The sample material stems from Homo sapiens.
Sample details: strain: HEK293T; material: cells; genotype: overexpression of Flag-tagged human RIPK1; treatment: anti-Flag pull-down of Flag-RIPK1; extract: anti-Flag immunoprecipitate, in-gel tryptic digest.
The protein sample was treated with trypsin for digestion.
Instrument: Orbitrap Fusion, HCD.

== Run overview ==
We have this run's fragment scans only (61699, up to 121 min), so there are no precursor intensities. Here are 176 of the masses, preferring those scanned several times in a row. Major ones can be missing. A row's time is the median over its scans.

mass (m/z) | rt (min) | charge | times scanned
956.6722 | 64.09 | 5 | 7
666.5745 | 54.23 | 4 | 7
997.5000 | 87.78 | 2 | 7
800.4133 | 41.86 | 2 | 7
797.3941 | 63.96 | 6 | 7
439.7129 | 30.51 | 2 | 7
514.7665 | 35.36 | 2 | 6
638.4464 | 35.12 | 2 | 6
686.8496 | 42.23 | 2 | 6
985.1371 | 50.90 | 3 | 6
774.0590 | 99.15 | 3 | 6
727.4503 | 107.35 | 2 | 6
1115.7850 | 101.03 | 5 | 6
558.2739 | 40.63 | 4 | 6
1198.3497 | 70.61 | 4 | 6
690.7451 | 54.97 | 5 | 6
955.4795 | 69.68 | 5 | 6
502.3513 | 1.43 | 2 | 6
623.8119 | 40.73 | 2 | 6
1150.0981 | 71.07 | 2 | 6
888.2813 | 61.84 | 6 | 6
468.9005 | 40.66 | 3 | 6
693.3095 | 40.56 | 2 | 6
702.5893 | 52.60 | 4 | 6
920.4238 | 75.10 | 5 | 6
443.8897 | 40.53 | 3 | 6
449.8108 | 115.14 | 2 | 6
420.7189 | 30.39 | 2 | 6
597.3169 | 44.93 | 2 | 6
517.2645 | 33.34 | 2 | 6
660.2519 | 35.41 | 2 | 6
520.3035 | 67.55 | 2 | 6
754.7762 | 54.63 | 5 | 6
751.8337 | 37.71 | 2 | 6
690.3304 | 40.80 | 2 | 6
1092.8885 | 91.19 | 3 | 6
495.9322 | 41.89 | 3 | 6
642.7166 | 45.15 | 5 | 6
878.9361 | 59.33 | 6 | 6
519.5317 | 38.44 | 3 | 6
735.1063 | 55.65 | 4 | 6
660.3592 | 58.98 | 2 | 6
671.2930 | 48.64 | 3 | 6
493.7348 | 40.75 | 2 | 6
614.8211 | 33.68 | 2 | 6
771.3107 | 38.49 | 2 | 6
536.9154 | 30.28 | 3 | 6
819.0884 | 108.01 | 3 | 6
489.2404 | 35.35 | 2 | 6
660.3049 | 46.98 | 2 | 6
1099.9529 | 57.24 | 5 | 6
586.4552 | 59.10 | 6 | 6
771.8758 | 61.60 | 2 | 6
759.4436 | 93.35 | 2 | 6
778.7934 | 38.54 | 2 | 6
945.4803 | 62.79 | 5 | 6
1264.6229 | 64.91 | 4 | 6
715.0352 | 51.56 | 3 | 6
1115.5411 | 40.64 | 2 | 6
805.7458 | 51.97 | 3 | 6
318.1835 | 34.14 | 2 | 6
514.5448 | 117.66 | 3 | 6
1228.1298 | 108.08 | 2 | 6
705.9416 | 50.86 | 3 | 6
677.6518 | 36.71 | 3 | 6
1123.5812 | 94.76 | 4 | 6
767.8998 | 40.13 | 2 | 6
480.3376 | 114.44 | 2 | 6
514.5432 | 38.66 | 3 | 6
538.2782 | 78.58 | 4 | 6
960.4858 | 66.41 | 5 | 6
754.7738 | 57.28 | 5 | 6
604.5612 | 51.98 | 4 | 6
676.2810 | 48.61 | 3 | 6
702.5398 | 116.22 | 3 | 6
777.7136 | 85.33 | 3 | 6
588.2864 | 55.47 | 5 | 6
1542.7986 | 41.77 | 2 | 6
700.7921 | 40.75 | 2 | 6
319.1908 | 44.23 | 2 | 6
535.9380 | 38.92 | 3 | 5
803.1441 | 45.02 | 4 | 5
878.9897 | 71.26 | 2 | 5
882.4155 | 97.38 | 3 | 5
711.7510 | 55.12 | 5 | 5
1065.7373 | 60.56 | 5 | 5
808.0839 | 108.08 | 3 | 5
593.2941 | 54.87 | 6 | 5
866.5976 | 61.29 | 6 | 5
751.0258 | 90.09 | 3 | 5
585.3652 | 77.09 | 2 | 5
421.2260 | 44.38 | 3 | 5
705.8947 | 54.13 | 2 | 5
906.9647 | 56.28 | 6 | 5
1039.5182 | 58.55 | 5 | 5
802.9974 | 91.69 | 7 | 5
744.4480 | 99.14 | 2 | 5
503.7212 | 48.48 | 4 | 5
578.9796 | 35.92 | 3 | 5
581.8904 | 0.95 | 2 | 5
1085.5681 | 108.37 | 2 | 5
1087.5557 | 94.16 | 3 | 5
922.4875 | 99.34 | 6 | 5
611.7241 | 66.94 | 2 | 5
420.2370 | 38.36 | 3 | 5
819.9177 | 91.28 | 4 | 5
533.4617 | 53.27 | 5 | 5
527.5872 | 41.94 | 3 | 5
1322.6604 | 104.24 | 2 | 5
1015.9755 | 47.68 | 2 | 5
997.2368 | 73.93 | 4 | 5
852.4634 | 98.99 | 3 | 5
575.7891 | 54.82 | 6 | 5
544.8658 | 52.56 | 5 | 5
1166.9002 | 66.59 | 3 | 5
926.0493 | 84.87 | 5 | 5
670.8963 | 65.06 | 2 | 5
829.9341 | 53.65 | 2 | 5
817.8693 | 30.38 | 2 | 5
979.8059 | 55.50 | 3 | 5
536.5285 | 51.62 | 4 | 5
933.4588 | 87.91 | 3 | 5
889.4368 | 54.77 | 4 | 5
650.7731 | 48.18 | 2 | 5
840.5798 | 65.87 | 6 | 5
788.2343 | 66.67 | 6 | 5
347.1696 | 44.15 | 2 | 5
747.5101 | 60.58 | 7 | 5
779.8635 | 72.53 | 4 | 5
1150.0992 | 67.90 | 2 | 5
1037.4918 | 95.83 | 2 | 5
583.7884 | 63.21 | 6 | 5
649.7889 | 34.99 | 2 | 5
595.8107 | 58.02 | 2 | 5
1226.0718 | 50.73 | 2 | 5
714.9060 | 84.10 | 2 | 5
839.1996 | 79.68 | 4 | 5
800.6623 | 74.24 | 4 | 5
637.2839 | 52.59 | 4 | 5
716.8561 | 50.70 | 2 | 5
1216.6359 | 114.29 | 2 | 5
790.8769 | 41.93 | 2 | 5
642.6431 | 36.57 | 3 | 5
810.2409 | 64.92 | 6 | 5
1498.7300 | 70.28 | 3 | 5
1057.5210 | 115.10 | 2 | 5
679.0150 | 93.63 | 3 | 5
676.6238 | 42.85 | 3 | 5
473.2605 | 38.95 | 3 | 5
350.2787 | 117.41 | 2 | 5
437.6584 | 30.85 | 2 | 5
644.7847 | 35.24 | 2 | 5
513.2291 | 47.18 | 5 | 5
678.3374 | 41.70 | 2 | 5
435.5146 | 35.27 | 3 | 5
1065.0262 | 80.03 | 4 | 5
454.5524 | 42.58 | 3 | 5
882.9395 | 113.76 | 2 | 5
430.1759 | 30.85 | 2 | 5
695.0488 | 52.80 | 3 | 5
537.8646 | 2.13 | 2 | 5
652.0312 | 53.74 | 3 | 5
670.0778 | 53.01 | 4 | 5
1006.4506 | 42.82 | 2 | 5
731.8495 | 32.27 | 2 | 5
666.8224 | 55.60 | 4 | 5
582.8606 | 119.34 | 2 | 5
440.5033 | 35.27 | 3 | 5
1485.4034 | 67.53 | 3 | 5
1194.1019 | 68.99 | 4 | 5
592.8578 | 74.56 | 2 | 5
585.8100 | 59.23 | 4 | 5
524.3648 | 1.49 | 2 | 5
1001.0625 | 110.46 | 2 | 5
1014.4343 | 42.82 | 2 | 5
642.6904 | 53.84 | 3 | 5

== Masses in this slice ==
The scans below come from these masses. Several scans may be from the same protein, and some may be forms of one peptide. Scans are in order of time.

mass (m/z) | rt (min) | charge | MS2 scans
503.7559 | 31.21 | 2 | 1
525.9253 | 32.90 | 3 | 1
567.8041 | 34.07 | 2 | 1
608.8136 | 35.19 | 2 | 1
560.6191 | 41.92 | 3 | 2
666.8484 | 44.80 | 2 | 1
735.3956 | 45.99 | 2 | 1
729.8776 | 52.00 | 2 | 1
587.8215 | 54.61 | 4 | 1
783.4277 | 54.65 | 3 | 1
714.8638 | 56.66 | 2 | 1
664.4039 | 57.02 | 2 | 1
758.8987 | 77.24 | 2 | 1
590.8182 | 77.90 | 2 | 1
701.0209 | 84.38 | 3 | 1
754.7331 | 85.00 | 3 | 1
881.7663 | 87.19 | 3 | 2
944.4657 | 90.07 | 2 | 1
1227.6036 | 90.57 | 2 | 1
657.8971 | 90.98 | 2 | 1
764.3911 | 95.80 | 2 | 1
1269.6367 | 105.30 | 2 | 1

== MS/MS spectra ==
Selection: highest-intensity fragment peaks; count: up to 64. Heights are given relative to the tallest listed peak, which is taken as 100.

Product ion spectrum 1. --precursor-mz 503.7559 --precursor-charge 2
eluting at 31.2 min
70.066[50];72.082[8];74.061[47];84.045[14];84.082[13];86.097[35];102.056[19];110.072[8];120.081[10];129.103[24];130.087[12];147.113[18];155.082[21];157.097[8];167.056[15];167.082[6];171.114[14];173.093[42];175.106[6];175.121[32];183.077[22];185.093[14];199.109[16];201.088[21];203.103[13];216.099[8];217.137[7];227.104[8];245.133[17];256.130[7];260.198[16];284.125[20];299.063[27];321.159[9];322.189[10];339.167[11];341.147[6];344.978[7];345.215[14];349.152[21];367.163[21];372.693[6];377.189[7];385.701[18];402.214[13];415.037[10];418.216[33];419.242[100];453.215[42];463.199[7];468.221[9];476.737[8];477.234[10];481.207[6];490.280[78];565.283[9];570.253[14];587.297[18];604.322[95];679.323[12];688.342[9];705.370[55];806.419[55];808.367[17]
Proposed sequence: EATTNAPFR
Confidence: near certain
Source protein: Leukocyte elastase inhibitor (SERPINB1, P30740)
Ion assignments:
70.066 → imm. P
74.061 → imm. T
84.045 → imm. E-H2O
102.056 → a1
120.081 → imm. F
173.093 → a2
175.121 → y1
183.077 → b2-H2O
185.093 → TT-H2O internal
201.088 → b2
203.103 → TT internal
216.099 → TN internal
284.125 → b3-H2O
322.189 → y2
402.214 → y3-NH3
419.242 → y3
490.280 → y4
570.253 → b6-H2O
587.297 → y5-NH3
604.322 → y5
688.342 → y6-NH3
705.370 → y6
806.419 → y7

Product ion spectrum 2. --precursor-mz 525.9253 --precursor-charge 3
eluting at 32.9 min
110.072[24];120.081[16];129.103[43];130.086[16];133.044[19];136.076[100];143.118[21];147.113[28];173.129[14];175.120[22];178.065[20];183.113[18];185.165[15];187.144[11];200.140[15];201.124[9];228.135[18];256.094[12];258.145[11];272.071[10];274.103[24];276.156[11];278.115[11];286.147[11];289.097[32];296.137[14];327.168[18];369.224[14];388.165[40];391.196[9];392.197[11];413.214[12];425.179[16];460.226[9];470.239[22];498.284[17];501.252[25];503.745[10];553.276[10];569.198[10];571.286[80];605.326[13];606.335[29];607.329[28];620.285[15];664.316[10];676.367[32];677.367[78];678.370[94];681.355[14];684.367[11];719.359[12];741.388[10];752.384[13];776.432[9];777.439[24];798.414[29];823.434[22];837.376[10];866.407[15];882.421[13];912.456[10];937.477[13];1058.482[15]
Proposed sequence: C[Carbamidomethyl]QVIYNGGITGHEK
Confidence: near certain
Source protein: Arsenite methyltransferase (AS3MT, Q9HBK9)
Ion assignments:
110.072 → imm. H
129.103 → y1-H2O
130.086 → y1-NH3
133.044 → a1
136.076 → imm. Y
147.113 → y1
228.135 → GGI internal
258.145 → y2-H2O
272.071 → b2-NH3
276.156 → y2
286.147 → y5 2+
289.097 → b2
296.137 → TGH internal
388.165 → b3
391.196 → y8-NH3 2+
413.214 → y3
425.179 → TGHE internal
470.239 → y4
501.252 → b4
553.276 → y5-H2O
571.286 → y5
664.316 → b5
684.367 → y6
741.388 → y7
798.414 → y8
912.456 → y9
1058.482 → y10-NH3

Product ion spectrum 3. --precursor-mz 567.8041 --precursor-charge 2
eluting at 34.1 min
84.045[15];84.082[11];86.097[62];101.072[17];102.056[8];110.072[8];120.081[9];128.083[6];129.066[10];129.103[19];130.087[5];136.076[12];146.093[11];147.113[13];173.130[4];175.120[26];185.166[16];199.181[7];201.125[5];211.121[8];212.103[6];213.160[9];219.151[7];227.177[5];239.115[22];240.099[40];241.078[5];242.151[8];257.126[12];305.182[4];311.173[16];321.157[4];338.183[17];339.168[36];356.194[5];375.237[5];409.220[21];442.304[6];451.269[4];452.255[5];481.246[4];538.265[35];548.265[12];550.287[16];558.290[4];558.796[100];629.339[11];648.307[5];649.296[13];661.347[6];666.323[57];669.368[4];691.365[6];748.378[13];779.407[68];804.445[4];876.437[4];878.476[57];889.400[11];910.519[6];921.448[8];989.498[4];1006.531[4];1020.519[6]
Proposed sequence: QQVLQEAYR
Confidence: near certain
Source protein: Arsenite methyltransferase (AS3MT, Q9HBK9)
Ion assignments:
84.045 → imm. E-H2O
86.097 → imm. L/I
101.072 → a1
102.056 → imm. E
136.076 → imm. Y
175.120 → y1
185.166 → VL-CO internal
213.160 → VL internal
239.115 → b2-H2O
240.099 → b2-NH3
242.151 → LQ internal
257.126 → b2
321.157 → y2-NH3
338.183 → y2
339.168 → b3-NH3
356.194 → b3
409.220 → y3
451.269 → b4-H2O
452.255 → b4-NH3
538.265 → y4
558.796 → prec-H2O 2+
648.307 → y5-H2O
649.296 → y5-NH3
666.323 → y5
779.407 → y6
878.476 → y7
1006.531 → y8

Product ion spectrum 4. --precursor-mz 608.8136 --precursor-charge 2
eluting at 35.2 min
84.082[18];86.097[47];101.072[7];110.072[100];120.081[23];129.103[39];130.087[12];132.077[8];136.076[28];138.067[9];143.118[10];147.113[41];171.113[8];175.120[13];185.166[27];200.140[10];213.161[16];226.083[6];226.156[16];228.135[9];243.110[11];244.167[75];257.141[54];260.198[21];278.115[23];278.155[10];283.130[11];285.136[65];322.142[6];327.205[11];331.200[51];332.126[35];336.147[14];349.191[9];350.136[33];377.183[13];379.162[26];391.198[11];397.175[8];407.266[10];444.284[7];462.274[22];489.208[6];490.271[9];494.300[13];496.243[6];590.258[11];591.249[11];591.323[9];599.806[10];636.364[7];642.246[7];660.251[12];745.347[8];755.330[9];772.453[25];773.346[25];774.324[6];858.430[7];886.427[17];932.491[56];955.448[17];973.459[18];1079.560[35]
Proposed sequence: GINGGPSRM[Oxidation]SPK
Confidence: very likely
Source protein: Ataxin-2-like protein (ATXN2L, Q8WWM7)
Ion assignments:
84.082 → imm. K-NH3
86.097 → imm. L/I
129.103 → y1-H2O
130.087 → y1-NH3
143.118 → a2
147.113 → y1
171.113 → b2
226.156 → y2-H2O
244.167 → y2
331.200 → y3
599.806 → prec-H2O 2+
858.430 → y8-NH3
886.427 → b9
955.448 → b10-H2O
973.459 → b10

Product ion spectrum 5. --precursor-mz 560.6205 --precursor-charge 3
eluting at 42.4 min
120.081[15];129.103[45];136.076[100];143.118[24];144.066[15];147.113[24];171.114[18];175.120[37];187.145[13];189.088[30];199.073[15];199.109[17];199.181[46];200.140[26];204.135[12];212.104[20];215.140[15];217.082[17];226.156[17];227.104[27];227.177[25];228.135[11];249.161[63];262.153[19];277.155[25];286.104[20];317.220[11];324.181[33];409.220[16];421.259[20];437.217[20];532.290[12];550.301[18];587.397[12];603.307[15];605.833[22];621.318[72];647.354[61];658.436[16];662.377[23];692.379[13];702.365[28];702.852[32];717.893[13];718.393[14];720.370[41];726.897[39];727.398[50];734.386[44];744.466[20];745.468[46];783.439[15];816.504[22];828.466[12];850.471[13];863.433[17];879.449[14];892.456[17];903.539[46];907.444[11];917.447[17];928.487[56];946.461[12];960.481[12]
Proposed sequence: AVEHPSVPESPEFVR
Confidence: near certain
Source protein: StAR-related lipid transfer protein 7, mitochondrial (STARD7, Q9NQZ5)
Ion assignments:
120.081 → imm. F
143.118 → a2
171.114 → b2
175.120 → y1
324.181 → y5 2+
409.220 → b8 2+
421.259 → y3
437.217 → b4
532.290 → y4-H2O
550.301 → y4
647.354 → y5
692.379 → a7
702.365 → b7-H2O
720.370 → b7
734.386 → y6
863.433 → y7
946.461 → b9
960.481 → y8

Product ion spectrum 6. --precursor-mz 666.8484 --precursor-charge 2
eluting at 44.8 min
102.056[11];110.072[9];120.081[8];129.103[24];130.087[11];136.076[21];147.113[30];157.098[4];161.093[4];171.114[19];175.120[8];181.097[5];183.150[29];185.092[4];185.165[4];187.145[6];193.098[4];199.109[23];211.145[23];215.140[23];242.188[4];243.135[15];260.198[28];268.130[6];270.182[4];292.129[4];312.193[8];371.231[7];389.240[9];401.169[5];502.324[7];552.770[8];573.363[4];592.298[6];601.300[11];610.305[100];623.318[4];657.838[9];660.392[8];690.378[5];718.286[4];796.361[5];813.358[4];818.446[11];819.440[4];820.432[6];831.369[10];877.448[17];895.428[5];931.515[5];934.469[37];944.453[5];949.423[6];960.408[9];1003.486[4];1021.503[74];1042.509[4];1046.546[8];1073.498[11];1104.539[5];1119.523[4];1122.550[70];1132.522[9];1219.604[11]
Proposed sequence: LPTSGGC[Carbamidomethyl]SALELK
Confidence: near certain
Source protein: Arsenite methyltransferase (AS3MT, Q9HBK9)
Ion assignments:
102.056 → imm. E
129.103 → y1-H2O
130.087 → y1-NH3
147.113 → y1
171.114 → PT-CO internal
181.097 → PT-H2O internal
183.150 → a2
199.109 → PT internal
211.145 → b2
215.140 → LE-CO internal
242.188 → y2-H2O
243.135 → LE internal
260.198 → y2
312.193 → b3
371.231 → y3-H2O
389.240 → y3
502.324 → y4
552.770 → y11-H2O 2+
573.363 → y5
601.300 → y12-H2O 2+
610.305 → y12 2+
657.838 → prec-H2O 2+
660.392 → y6
813.358 → b9-H2O
820.432 → y7
831.369 → b9
877.448 → y8
934.469 → y9
944.453 → b10
1003.486 → y10-H2O
1021.503 → y10
1073.498 → b11
1104.539 → y11-H2O
1122.550 → y11
1219.604 → y12

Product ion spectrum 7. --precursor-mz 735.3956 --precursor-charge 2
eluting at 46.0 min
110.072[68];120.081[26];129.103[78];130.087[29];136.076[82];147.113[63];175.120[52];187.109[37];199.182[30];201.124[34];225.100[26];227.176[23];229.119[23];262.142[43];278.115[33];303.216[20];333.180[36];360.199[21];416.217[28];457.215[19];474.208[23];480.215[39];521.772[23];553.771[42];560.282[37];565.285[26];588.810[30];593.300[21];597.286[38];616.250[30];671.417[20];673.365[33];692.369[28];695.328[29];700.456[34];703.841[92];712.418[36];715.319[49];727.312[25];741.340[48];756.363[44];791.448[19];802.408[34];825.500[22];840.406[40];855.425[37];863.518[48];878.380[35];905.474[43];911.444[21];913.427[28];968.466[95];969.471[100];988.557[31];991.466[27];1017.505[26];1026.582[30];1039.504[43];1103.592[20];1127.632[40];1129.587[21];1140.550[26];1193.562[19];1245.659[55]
Proposed sequence: DVQTYYGQVLKR
Confidence: very likely
Source protein: Arsenite methyltransferase (AS3MT, Q9HBK9)
Ion assignments:
136.076 → imm. Y
175.120 → y1
187.109 → a2
303.216 → y2
700.456 → y6
863.518 → y7
1026.582 → y8
1127.632 → y9

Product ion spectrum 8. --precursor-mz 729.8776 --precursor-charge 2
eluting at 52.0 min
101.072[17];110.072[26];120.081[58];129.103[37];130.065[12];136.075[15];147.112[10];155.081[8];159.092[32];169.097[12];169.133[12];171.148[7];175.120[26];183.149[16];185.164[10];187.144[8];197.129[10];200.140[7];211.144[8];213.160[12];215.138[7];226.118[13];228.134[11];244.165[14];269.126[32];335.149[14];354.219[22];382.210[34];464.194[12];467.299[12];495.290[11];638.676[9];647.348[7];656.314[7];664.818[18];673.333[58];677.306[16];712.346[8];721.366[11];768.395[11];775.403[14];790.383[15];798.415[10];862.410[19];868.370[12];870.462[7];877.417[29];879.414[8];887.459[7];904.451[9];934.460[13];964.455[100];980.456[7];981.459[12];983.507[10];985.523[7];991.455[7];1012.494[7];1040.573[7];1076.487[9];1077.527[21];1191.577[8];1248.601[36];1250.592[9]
Proposed sequence: LPGNISSLNVEC[Carbamidomethyl]R
Confidence: near certain
Source protein: Poly(ADP-ribose) glycohydrolase (PARG, Q86W56)
Ion assignments:
155.081 → PG internal
175.120 → y1
183.149 → a2
200.140 → NI-CO internal
211.144 → b2
228.134 → NI internal
269.126 → PGN internal
335.149 → y2
382.210 → b4
464.194 → y3
467.299 → a5
495.290 → b5
664.818 → y12-NH3 2+
673.333 → y12 2+
677.306 → y5
721.366 → prec-NH3 2+
790.383 → y6
877.417 → y7
964.455 → y8
1077.527 → y9
1191.577 → y10
1248.601 → y11

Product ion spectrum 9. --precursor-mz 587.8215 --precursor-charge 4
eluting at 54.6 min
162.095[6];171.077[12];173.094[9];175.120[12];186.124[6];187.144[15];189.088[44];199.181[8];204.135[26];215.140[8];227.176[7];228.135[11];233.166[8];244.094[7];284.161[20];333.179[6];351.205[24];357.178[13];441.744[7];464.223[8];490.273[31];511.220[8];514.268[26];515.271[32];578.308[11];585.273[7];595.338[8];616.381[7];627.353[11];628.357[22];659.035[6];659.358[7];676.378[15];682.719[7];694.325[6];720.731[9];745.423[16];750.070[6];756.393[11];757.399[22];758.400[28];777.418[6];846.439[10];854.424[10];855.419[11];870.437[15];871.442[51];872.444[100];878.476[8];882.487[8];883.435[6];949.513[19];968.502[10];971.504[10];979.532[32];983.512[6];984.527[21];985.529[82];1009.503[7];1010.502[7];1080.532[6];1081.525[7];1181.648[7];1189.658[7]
Proposed sequence: TSNASRPNFLAPLPHEVTQLR
Confidence: very likely
Source protein: SH3 and PX domain-containing protein 2B (SH3PXD2B, A1X283)
Ion assignments:
171.077 → b2-H2O
175.120 → y1
189.088 → b2
441.744 → y7 2+
490.273 → y8 2+
515.271 → RPNF internal
578.308 → b16 3+
595.338 → y10 2+
616.381 → y5
659.035 → y17 3+
682.719 → y18 3+
720.731 → y19 3+
745.423 → y6
882.487 → y7
979.532 → y8
1189.658 → y10

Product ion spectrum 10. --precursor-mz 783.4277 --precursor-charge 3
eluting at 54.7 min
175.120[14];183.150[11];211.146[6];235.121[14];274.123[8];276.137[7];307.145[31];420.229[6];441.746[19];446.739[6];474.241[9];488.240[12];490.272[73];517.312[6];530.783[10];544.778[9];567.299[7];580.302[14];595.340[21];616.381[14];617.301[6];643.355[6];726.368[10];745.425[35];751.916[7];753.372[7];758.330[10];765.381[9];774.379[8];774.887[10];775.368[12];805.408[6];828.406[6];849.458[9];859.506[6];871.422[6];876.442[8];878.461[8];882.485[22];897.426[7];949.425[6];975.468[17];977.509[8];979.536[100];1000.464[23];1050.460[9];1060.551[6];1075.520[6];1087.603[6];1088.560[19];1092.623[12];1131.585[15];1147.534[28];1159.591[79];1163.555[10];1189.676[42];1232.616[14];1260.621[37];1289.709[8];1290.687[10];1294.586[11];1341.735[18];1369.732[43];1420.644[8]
The same neutral mass as scan 9, at another charge and at about the same time. Shared peaks include scan 9's y5, y6, y7, y7 2+, y8, y8 2+, y10 and y10 2+.
Proposed sequence: TSNASRPNFLAPLPHEVTQLR
Confidence: near certain
Source protein: SH3 and PX domain-containing protein 2B (SH3PXD2B, A1X283)
Ion assignments:
175.120 → y1
183.150 → PL-CO internal
211.146 → PL internal
235.121 → PH internal
441.746 → y7 2+
488.240 → b9 2+
490.272 → y8 2+
517.312 → y4
544.778 → b10 2+
580.302 → b11 2+
595.340 → y10 2+
616.381 → y5
617.301 → b6
745.425 → y6
828.406 → b8
882.485 → y7
975.468 → b9
979.536 → y8
1088.560 → b10
1092.623 → y9
1159.591 → b11
1189.676 → y10
1341.735 → a13
1369.732 → b13
Likely interfering peptide: DIEREDIEFIC[Carbamidomethyl]K, charge 2, m/z 783.88; its peaks: y2 307.145, y3 420.229, y4 567.299, b7 871.422, b8 1000.464, b9 1147.534, b10 1260.621, b11 1420.644

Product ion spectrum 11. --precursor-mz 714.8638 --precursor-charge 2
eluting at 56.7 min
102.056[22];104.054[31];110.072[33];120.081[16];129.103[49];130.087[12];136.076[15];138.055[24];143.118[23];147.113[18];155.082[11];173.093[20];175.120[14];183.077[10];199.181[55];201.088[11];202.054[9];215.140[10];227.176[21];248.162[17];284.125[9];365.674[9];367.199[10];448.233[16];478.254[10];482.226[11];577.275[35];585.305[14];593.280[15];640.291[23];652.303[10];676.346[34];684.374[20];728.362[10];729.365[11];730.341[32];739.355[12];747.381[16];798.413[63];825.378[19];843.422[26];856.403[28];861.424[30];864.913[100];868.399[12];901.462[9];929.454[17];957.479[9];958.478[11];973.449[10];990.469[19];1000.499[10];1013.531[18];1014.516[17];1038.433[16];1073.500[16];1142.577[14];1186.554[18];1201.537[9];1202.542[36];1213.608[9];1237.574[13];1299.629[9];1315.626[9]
Proposed sequence: no reliable match
Some peaks fit a peptide that may have been co-isolated: ERVEAVNMAEGIIHDTETK, charge 3, m/z 714.69; its peaks: y1 147.113, y2 248.162, y4 478.254, y5 593.280, y6 730.341, b7 798.413, y7 843.422, b8 929.454, y9 1013.531, b11 1186.554, y11 1213.608, b12 1299.629

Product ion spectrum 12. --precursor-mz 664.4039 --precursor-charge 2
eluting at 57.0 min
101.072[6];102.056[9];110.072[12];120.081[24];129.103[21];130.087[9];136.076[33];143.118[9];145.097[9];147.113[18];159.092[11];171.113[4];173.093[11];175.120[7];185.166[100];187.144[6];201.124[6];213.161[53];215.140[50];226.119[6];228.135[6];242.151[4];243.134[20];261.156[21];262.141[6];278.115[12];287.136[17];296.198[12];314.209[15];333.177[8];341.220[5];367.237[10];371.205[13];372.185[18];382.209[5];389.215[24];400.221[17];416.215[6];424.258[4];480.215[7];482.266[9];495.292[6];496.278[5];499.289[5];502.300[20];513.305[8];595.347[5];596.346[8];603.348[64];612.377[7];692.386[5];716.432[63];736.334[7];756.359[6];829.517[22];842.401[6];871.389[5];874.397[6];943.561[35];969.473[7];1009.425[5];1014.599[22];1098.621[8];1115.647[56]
Proposed sequence: LVTANLITIQNK
Confidence: near certain
Source protein: Arsenite methyltransferase (AS3MT, Q9HBK9)
Ion assignments:
101.072 → imm. Q
129.103 → y1-H2O
130.087 → y1-NH3
145.097 → TA-CO internal
147.113 → y1
173.093 → TA internal
185.166 → a2
187.144 → IT-CO internal
201.124 → VT internal
213.161 → b2
215.140 → IT internal
228.135 → NL internal
242.151 → IQ internal
261.156 → y2
287.136 → TAN internal
296.198 → b3-H2O
314.209 → b3
341.220 → NLI internal
367.237 → b4-H2O
371.205 → y3-H2O
372.185 → y3-NH3
389.215 → y3
400.221 → TANL internal
482.266 → b5-NH3
499.289 → b5
502.300 → y4
595.347 → b6-NH3
603.348 → y5
612.377 → b6
716.432 → y6
829.517 → y7
943.561 → y8
1014.599 → y9
1098.621 → y10-NH3
1115.647 → y10
Likely interfering peptide: LEYNYNSHNVYIM[Oxidation]ADK, charge 3, m/z 663.98; its peaks: b2 243.134, y2 262.141, y3 333.177, y4 480.215, y6 756.359, y8 969.473

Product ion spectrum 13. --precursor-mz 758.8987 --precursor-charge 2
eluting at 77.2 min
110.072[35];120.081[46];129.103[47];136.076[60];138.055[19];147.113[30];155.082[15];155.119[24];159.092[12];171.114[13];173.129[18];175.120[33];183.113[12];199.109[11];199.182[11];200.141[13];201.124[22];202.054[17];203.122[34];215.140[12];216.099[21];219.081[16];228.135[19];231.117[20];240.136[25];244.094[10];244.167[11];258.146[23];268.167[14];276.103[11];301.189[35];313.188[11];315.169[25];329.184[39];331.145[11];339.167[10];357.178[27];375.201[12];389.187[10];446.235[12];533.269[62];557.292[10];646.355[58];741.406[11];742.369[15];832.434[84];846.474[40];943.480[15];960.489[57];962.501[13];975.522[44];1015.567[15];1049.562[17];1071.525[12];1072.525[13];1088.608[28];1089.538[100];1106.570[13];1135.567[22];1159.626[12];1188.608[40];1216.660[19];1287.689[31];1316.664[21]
Proposed sequence: LSGAVEQWLSAAER
Confidence: near certain
Source protein: Aminopeptidase RNPEPL1 (RNPEPL1, Q9HAU8)
Ion assignments:
159.092 → imm. W
171.114 → AV internal
173.129 → a2
175.120 → y1
183.113 → b2-H2O
201.124 → b2
216.099 → SGA internal
228.135 → GAV internal
240.136 → b3-H2O
258.146 → b3
301.189 → a4
315.169 → SGAV internal
329.184 → b4
339.167 → VEQ-H2O internal
357.178 → VEQ internal
375.201 → y3
446.235 → y4
533.269 → y5
557.292 → b6
646.355 → y6
832.434 → y7
960.489 → y8
1071.525 → y9-H2O
1072.525 → y9-H2O 13C
1089.538 → y9
1188.608 → y10
1316.664 → y12

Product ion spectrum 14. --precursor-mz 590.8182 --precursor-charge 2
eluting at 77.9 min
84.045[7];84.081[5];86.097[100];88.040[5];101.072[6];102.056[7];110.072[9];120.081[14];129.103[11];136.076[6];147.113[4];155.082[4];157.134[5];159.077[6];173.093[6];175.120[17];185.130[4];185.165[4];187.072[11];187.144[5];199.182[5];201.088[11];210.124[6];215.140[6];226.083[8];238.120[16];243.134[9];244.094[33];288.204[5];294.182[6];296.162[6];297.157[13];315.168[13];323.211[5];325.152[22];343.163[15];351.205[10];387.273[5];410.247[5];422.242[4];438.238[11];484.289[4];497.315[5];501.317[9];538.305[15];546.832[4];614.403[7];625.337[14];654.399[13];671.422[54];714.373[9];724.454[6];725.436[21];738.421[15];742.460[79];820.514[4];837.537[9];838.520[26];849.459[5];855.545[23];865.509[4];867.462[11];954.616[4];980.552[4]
Proposed sequence: EALEISPFFK
Confidence: near certain
Source protein: Inositol-trisphosphate 3-kinase C (ITPKC, Q96DU7)
Ion assignments:
84.045 → imm. E-H2O
84.081 → imm. K-NH3
86.097 → imm. L/I
102.056 → a1
120.081 → imm. F
129.103 → y1-H2O
147.113 → y1
173.093 → a2
201.088 → b2
294.182 → y2
296.162 → b3-H2O
538.305 → y4
625.337 → y5
738.421 → y6
849.459 → y7-H2O
867.462 → y7
980.552 → y8

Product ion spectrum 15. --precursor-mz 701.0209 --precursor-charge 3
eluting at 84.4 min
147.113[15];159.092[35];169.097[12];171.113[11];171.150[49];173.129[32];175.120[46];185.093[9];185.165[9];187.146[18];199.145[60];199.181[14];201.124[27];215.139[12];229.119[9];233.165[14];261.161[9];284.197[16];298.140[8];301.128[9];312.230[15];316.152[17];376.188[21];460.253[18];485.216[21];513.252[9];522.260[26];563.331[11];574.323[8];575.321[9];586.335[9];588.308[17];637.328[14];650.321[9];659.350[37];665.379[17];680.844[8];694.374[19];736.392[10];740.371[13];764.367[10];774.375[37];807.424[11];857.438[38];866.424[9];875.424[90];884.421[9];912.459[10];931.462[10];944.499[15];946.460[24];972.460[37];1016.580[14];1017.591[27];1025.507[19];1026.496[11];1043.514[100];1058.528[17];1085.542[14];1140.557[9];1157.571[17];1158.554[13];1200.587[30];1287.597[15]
Proposed sequence: VVIFDPSWNPATDAQAVDR
Confidence: near certain
Source protein: DNA excision repair protein ERCC-6-like (ERCC6L, Q2NKX8)
Ion assignments:
159.092 → imm. W
169.097 → PA internal
171.113 → AV internal
171.150 → a2
175.120 → y1
185.093 → PS internal
199.145 → b2
233.165 → IF-CO internal
261.161 → IF internal
301.128 → WN internal
312.230 → b3
376.188 → IFD internal
460.253 → y4
485.216 → PSWN internal
513.252 → y10-H2O 2+
522.260 → y10 2+
574.323 → b5
588.308 → y5
659.350 → y6
764.367 → y14 2+
774.375 → y7
875.424 → y8
944.499 → b8
946.460 → y9
1025.507 → y10-H2O
1026.496 → y10-NH3
1043.514 → y10
1058.528 → b9
1157.571 → y11

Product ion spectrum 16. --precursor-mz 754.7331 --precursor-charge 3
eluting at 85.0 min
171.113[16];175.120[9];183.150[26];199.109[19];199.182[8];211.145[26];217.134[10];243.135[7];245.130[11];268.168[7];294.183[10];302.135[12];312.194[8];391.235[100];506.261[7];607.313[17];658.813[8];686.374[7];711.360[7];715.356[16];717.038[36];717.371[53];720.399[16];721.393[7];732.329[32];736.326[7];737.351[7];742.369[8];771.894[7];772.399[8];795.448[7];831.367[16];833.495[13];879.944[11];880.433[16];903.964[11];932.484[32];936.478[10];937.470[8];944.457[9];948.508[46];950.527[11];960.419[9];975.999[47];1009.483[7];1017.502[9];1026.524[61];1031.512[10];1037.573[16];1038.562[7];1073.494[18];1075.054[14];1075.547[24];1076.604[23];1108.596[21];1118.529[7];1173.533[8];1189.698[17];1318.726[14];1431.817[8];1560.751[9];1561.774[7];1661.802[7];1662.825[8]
Against scan 6, this peptide measures about 929.50 Da heavier. Recurring here: scan 6's b2, b3, b9, b10 and b11. Moved by the same mass, divided by the ion's charge: scan 6's y1 to 1076.604 (y9 here), y2 to 1189.698 (y10 here), y3 to 1318.726 (y11 here), y4 to 1431.817 (y12 here), y12 2+ to 1075.054 (y20 2+ here).
Proposed sequence: LPTSGGC[Carbamidomethyl]SALELKDIITDPFK
Confidence: near certain
Source protein: Arsenite methyltransferase (AS3MT, Q9HBK9)
Ion assignments:
171.113 → PT-CO internal
183.150 → a2
199.109 → PT internal
211.145 → b2
217.134 → PF-CO internal
243.135 → LE internal
245.130 → PF internal
294.183 → y2
312.194 → b3
391.235 → y3
506.261 → y4
607.313 → y5
715.356 → b14 2+
717.038 → y20 3+
717.371 → y20 3+ 13C
720.399 → y6
771.894 → b15 2+
772.399 → b15 2+ 13C
795.448 → y14 2+
831.367 → b9
903.964 → y16 2+
932.484 → y17 2+
936.478 → b18 2+
944.457 → b10
948.508 → y8
975.999 → y18 2+
1026.524 → y19 2+
1073.494 → b11
1075.054 → y20 2+
1075.547 → y20 2+ 13C
1076.604 → y9
1189.698 → y10
1318.726 → y11
1431.817 → y12

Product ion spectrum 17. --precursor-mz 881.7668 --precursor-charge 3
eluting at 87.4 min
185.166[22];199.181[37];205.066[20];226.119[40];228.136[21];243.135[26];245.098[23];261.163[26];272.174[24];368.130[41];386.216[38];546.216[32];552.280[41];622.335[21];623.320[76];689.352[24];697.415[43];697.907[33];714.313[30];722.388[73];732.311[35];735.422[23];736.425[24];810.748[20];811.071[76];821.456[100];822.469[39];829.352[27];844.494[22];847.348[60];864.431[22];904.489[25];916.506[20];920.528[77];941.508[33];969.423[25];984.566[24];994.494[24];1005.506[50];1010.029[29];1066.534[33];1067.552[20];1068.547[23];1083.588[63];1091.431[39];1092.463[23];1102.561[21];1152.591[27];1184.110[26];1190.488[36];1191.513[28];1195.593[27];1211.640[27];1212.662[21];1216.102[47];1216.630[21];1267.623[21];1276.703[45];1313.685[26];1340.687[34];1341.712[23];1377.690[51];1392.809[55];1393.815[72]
Proposed sequence: SGGDQTSVDPM[Oxidation]VLEQYVVVANYQK
Confidence: near certain
Source protein: SH3 and PX domain-containing protein 2B (SH3PXD2B, A1X283)
Ion assignments:
546.216 → b6
552.280 → y4
623.320 → y5
714.313 → b8-H2O
722.388 → y6
732.311 → b8
821.456 → y7
847.348 → b9
920.528 → y8
1083.588 → y9
1091.431 → b11
1190.488 → b12
1211.640 → y10
1340.687 → y11

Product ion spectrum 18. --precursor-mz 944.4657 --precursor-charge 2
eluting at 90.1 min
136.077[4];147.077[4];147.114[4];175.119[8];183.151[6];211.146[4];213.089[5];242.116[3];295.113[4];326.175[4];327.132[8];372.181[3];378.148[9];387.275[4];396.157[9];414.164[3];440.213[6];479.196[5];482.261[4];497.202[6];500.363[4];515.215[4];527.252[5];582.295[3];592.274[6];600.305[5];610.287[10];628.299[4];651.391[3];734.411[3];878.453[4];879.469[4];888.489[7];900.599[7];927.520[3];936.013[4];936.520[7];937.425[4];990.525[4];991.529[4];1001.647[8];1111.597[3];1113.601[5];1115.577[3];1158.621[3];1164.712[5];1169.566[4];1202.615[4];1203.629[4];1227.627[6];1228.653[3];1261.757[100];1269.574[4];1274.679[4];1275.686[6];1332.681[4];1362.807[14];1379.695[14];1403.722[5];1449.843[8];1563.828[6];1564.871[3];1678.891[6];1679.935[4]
Proposed sequence: MYTIPLYEDLC[Carbamidomethyl]TGALK
Confidence: very likely
Source protein: Aminopeptidase RNPEPL1 (RNPEPL1, Q9HAU8)
Ion assignments:
136.077 → imm. Y
147.114 → y1
295.113 → b2
378.148 → b3-H2O
396.157 → b3
1169.566 → y10
1379.695 → y12

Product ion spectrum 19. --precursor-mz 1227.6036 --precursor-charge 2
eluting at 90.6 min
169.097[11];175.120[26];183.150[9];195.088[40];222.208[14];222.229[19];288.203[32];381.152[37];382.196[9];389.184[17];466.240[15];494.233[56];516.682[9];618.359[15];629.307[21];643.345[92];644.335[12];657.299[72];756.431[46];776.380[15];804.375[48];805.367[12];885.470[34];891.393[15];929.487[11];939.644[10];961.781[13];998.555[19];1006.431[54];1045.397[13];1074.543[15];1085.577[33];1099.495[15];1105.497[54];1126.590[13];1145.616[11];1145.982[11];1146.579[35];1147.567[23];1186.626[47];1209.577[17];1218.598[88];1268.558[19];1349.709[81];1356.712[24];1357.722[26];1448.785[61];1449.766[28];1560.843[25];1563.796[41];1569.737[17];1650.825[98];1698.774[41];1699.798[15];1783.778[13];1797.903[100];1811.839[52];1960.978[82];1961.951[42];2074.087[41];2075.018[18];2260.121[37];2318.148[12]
Proposed sequence: HGGELYFSDVYTSLELPEEIR
Confidence: near certain
Source protein: Arsenite methyltransferase (AS3MT, Q9HBK9)
Ion assignments:
175.120 → y1
195.088 → b2
288.203 → y2
381.152 → b4
466.240 → a5
494.233 → b5
629.307 → a6
643.345 → y5
657.299 → b6
756.431 → y6
776.380 → a7
804.375 → b7
885.470 → y7
891.393 → b8
998.555 → y8
1006.431 → b9
1085.577 → y9
1105.497 → b10
1186.626 → y10
1218.598 → prec-H2O 2+
1268.558 → b11
1349.709 → y11
1448.785 → y12
1563.796 → y13
1569.737 → b14
1650.825 → y14
1698.774 → b15
1797.903 → y15
1811.839 → b16
1960.978 → y16
2260.121 → y19

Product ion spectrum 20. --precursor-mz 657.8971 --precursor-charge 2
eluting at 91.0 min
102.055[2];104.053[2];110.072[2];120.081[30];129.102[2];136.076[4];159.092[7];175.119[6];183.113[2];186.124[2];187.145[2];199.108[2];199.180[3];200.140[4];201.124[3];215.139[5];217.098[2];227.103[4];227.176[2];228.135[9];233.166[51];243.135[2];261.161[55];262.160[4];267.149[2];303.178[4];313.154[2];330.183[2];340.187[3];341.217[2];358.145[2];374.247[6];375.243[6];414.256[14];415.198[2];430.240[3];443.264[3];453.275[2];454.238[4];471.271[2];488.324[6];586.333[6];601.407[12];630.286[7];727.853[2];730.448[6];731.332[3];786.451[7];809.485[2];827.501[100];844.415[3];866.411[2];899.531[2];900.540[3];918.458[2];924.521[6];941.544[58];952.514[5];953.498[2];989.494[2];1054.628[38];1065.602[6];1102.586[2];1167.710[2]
Proposed sequence: FLINPELIISR
Confidence: near certain
Source protein: Poly(ADP-ribose) glycohydrolase (PARG, Q86W56)
Ion assignments:
102.055 → imm. E
120.081 → imm. F
175.119 → y1
183.113 → IS-H2O internal
199.108 → PE-CO internal
199.180 → LI-CO internal
200.140 → IN-CO internal
201.124 → IS internal
215.139 → EL-CO internal
227.103 → PE internal
227.176 → LI internal
228.135 → IN internal
233.166 → a2
243.135 → EL internal
261.161 → b2
340.187 → PEL internal
341.217 → LIN internal
374.247 → b3
414.256 → y7 2+
453.275 → PELI internal
471.271 → y8 2+
488.324 → y4
601.407 → y5
730.448 → y6
809.485 → y7-H2O
827.501 → y7
924.521 → y8-NH3
941.544 → y8
1054.628 → y9
1167.710 → y10
Likely interfering peptide: DIWLSLGVPASR, charge 2, m/z 657.37; its peaks: b3 415.198, y4 430.240, y6 586.333, y8 786.451, y9 899.531

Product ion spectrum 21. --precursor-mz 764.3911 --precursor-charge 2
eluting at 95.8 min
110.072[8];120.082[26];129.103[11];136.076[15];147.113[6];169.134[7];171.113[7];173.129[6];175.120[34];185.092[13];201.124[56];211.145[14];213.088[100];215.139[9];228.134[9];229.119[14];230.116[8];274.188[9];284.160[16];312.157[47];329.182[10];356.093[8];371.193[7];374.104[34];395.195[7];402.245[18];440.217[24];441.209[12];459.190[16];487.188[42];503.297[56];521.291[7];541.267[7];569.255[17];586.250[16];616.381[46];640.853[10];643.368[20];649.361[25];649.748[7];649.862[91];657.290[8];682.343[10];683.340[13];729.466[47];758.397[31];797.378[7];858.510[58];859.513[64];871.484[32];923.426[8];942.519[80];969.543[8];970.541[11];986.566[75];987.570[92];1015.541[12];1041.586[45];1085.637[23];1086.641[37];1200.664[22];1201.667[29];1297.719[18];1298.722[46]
Proposed sequence: C[Pyro-carbamidomethyl]TEIVAIDALHFR
Confidence: likely
Source protein: Poly(ADP-ribose) glycohydrolase (PARG, Q86W56), if the peptide is right
Ion assignments:
110.072 → imm. H
120.082 → imm. F
175.120 → y1
356.093 → b3-H2O
371.193 → y6-NH3 2+
374.104 → b3
459.190 → a4
487.188 → b4
521.291 → y9 2+
586.250 → b5
643.368 → y5
657.290 → b6
758.397 → y6
871.484 → y7
942.519 → y8
1041.586 → y9

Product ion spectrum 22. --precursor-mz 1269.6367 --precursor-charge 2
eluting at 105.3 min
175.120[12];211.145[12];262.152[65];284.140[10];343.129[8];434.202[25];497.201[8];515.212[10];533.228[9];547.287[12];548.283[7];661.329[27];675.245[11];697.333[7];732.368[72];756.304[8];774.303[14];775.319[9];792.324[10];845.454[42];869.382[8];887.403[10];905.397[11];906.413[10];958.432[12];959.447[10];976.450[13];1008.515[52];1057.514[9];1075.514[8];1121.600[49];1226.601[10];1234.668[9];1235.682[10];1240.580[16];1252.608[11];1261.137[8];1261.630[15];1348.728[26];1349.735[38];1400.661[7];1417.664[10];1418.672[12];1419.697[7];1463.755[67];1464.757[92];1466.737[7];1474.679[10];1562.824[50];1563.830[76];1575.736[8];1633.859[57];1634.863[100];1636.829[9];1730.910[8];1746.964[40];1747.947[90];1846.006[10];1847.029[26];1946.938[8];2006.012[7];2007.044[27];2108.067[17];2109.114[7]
Proposed sequence: DGSTATC[Carbamidomethyl]VLAVDNILYIANLGDSR
Confidence: near certain
Source protein: Integrin-linked kinase-associated serine/threonine phosphatase 2C (ILKAP, Q9H0C8)
Ion assignments:
175.120 → y1
262.152 → y2
343.129 → b4-H2O
434.202 → y4
515.212 → b6-H2O
533.228 → b6
547.287 → y5
661.329 → y6
675.245 → b7-H2O
732.368 → y7
774.303 → b8-H2O
792.324 → b8
845.454 → y8
887.403 → b9-H2O
905.397 → b9
958.432 → b10-H2O
976.450 → b10
1008.515 → y9
1057.514 → b11-H2O
1075.514 → b11
1121.600 → y10
1348.728 → y12
1349.735 → y12 13C
1417.664 → b14
1418.672 → b14 13C
1463.755 → y13
1464.757 → y13 13C
1562.824 → y14
1563.830 → y14 13C
1633.859 → y15
1634.863 → y15 13C
1746.964 → y16
1846.006 → y17

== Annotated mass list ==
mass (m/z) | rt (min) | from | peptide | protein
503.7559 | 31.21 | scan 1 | EATTNAPFR | SERPINB1
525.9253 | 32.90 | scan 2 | C[Carbamidomethyl]QVIYNGGITGHEK | AS3MT
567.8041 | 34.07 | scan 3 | QQVLQEAYR | AS3MT
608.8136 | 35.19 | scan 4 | GINGGPSRM[Oxidation]SPK | ATXN2L
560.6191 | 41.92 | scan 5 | AVEHPSVPESPEFVR | STARD7
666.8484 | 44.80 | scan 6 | LPTSGGC[Carbamidomethyl]SALELK | AS3MT
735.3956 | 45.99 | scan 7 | DVQTYYGQVLKR | AS3MT
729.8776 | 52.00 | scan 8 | LPGNISSLNVEC[Carbamidomethyl]R | PARG
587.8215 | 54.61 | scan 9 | TSNASRPNFLAPLPHEVTQLR | SH3PXD2B
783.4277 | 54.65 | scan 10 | TSNASRPNFLAPLPHEVTQLR | SH3PXD2B
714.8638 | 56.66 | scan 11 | not assigned | -
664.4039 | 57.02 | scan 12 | LVTANLITIQNK | AS3MT
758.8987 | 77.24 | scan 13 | LSGAVEQWLSAAER | RNPEPL1
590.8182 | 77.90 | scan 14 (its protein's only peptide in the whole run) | EALEISPFFK | ITPKC (rests on one peptide)
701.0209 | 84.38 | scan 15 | VVIFDPSWNPATDAQAVDR | ERCC6L
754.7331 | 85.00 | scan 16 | LPTSGGC[Carbamidomethyl]SALELKDIITDPFK | AS3MT
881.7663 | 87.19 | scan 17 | SGGDQTSVDPM[Oxidation]VLEQYVVVANYQK | SH3PXD2B
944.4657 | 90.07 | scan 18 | MYTIPLYEDLC[Carbamidomethyl]TGALK | RNPEPL1
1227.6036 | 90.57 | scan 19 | HGGELYFSDVYTSLELPEEIR | AS3MT
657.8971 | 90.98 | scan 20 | FLINPELIISR | PARG
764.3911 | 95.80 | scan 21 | C[Pyro-carbamidomethyl]TEIVAIDALHFR (uncertain) | PARG, if the peptide is right
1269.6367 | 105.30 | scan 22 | DGSTATC[Carbamidomethyl]VLAVDNILYIANLGDSR | ILKAP

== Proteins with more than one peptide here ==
- Scans 2, 3, 6, 7, 12, 16 and 19: 7 peptides of Arsenite methyltransferase (AS3MT, Q9HBK9). These scans cover residues 12-23, 165-173, 177-197, 230-241, 271-284 and 328-348 of its 375 residues.
- Scans 8 and 20: 2 peptides of Poly(ADP-ribose) glycohydrolase (PARG, Q86W56). These scans cover residues 386-398 and 759-769 of its 976 residues. Scan 21 may belong here too.
- Scans 9, 10 and 17: 2 peptides of SH3 and PX domain-containing protein 2B (SH3PXD2B, A1X283). These scans cover residues 142-165 and 428-448 of its 911 residues.
- Scans 13 and 18: 2 peptides of Aminopeptidase RNPEPL1 (RNPEPL1, Q9HAU8). These scans cover residues 291-304 and 632-647 of its 725 residues.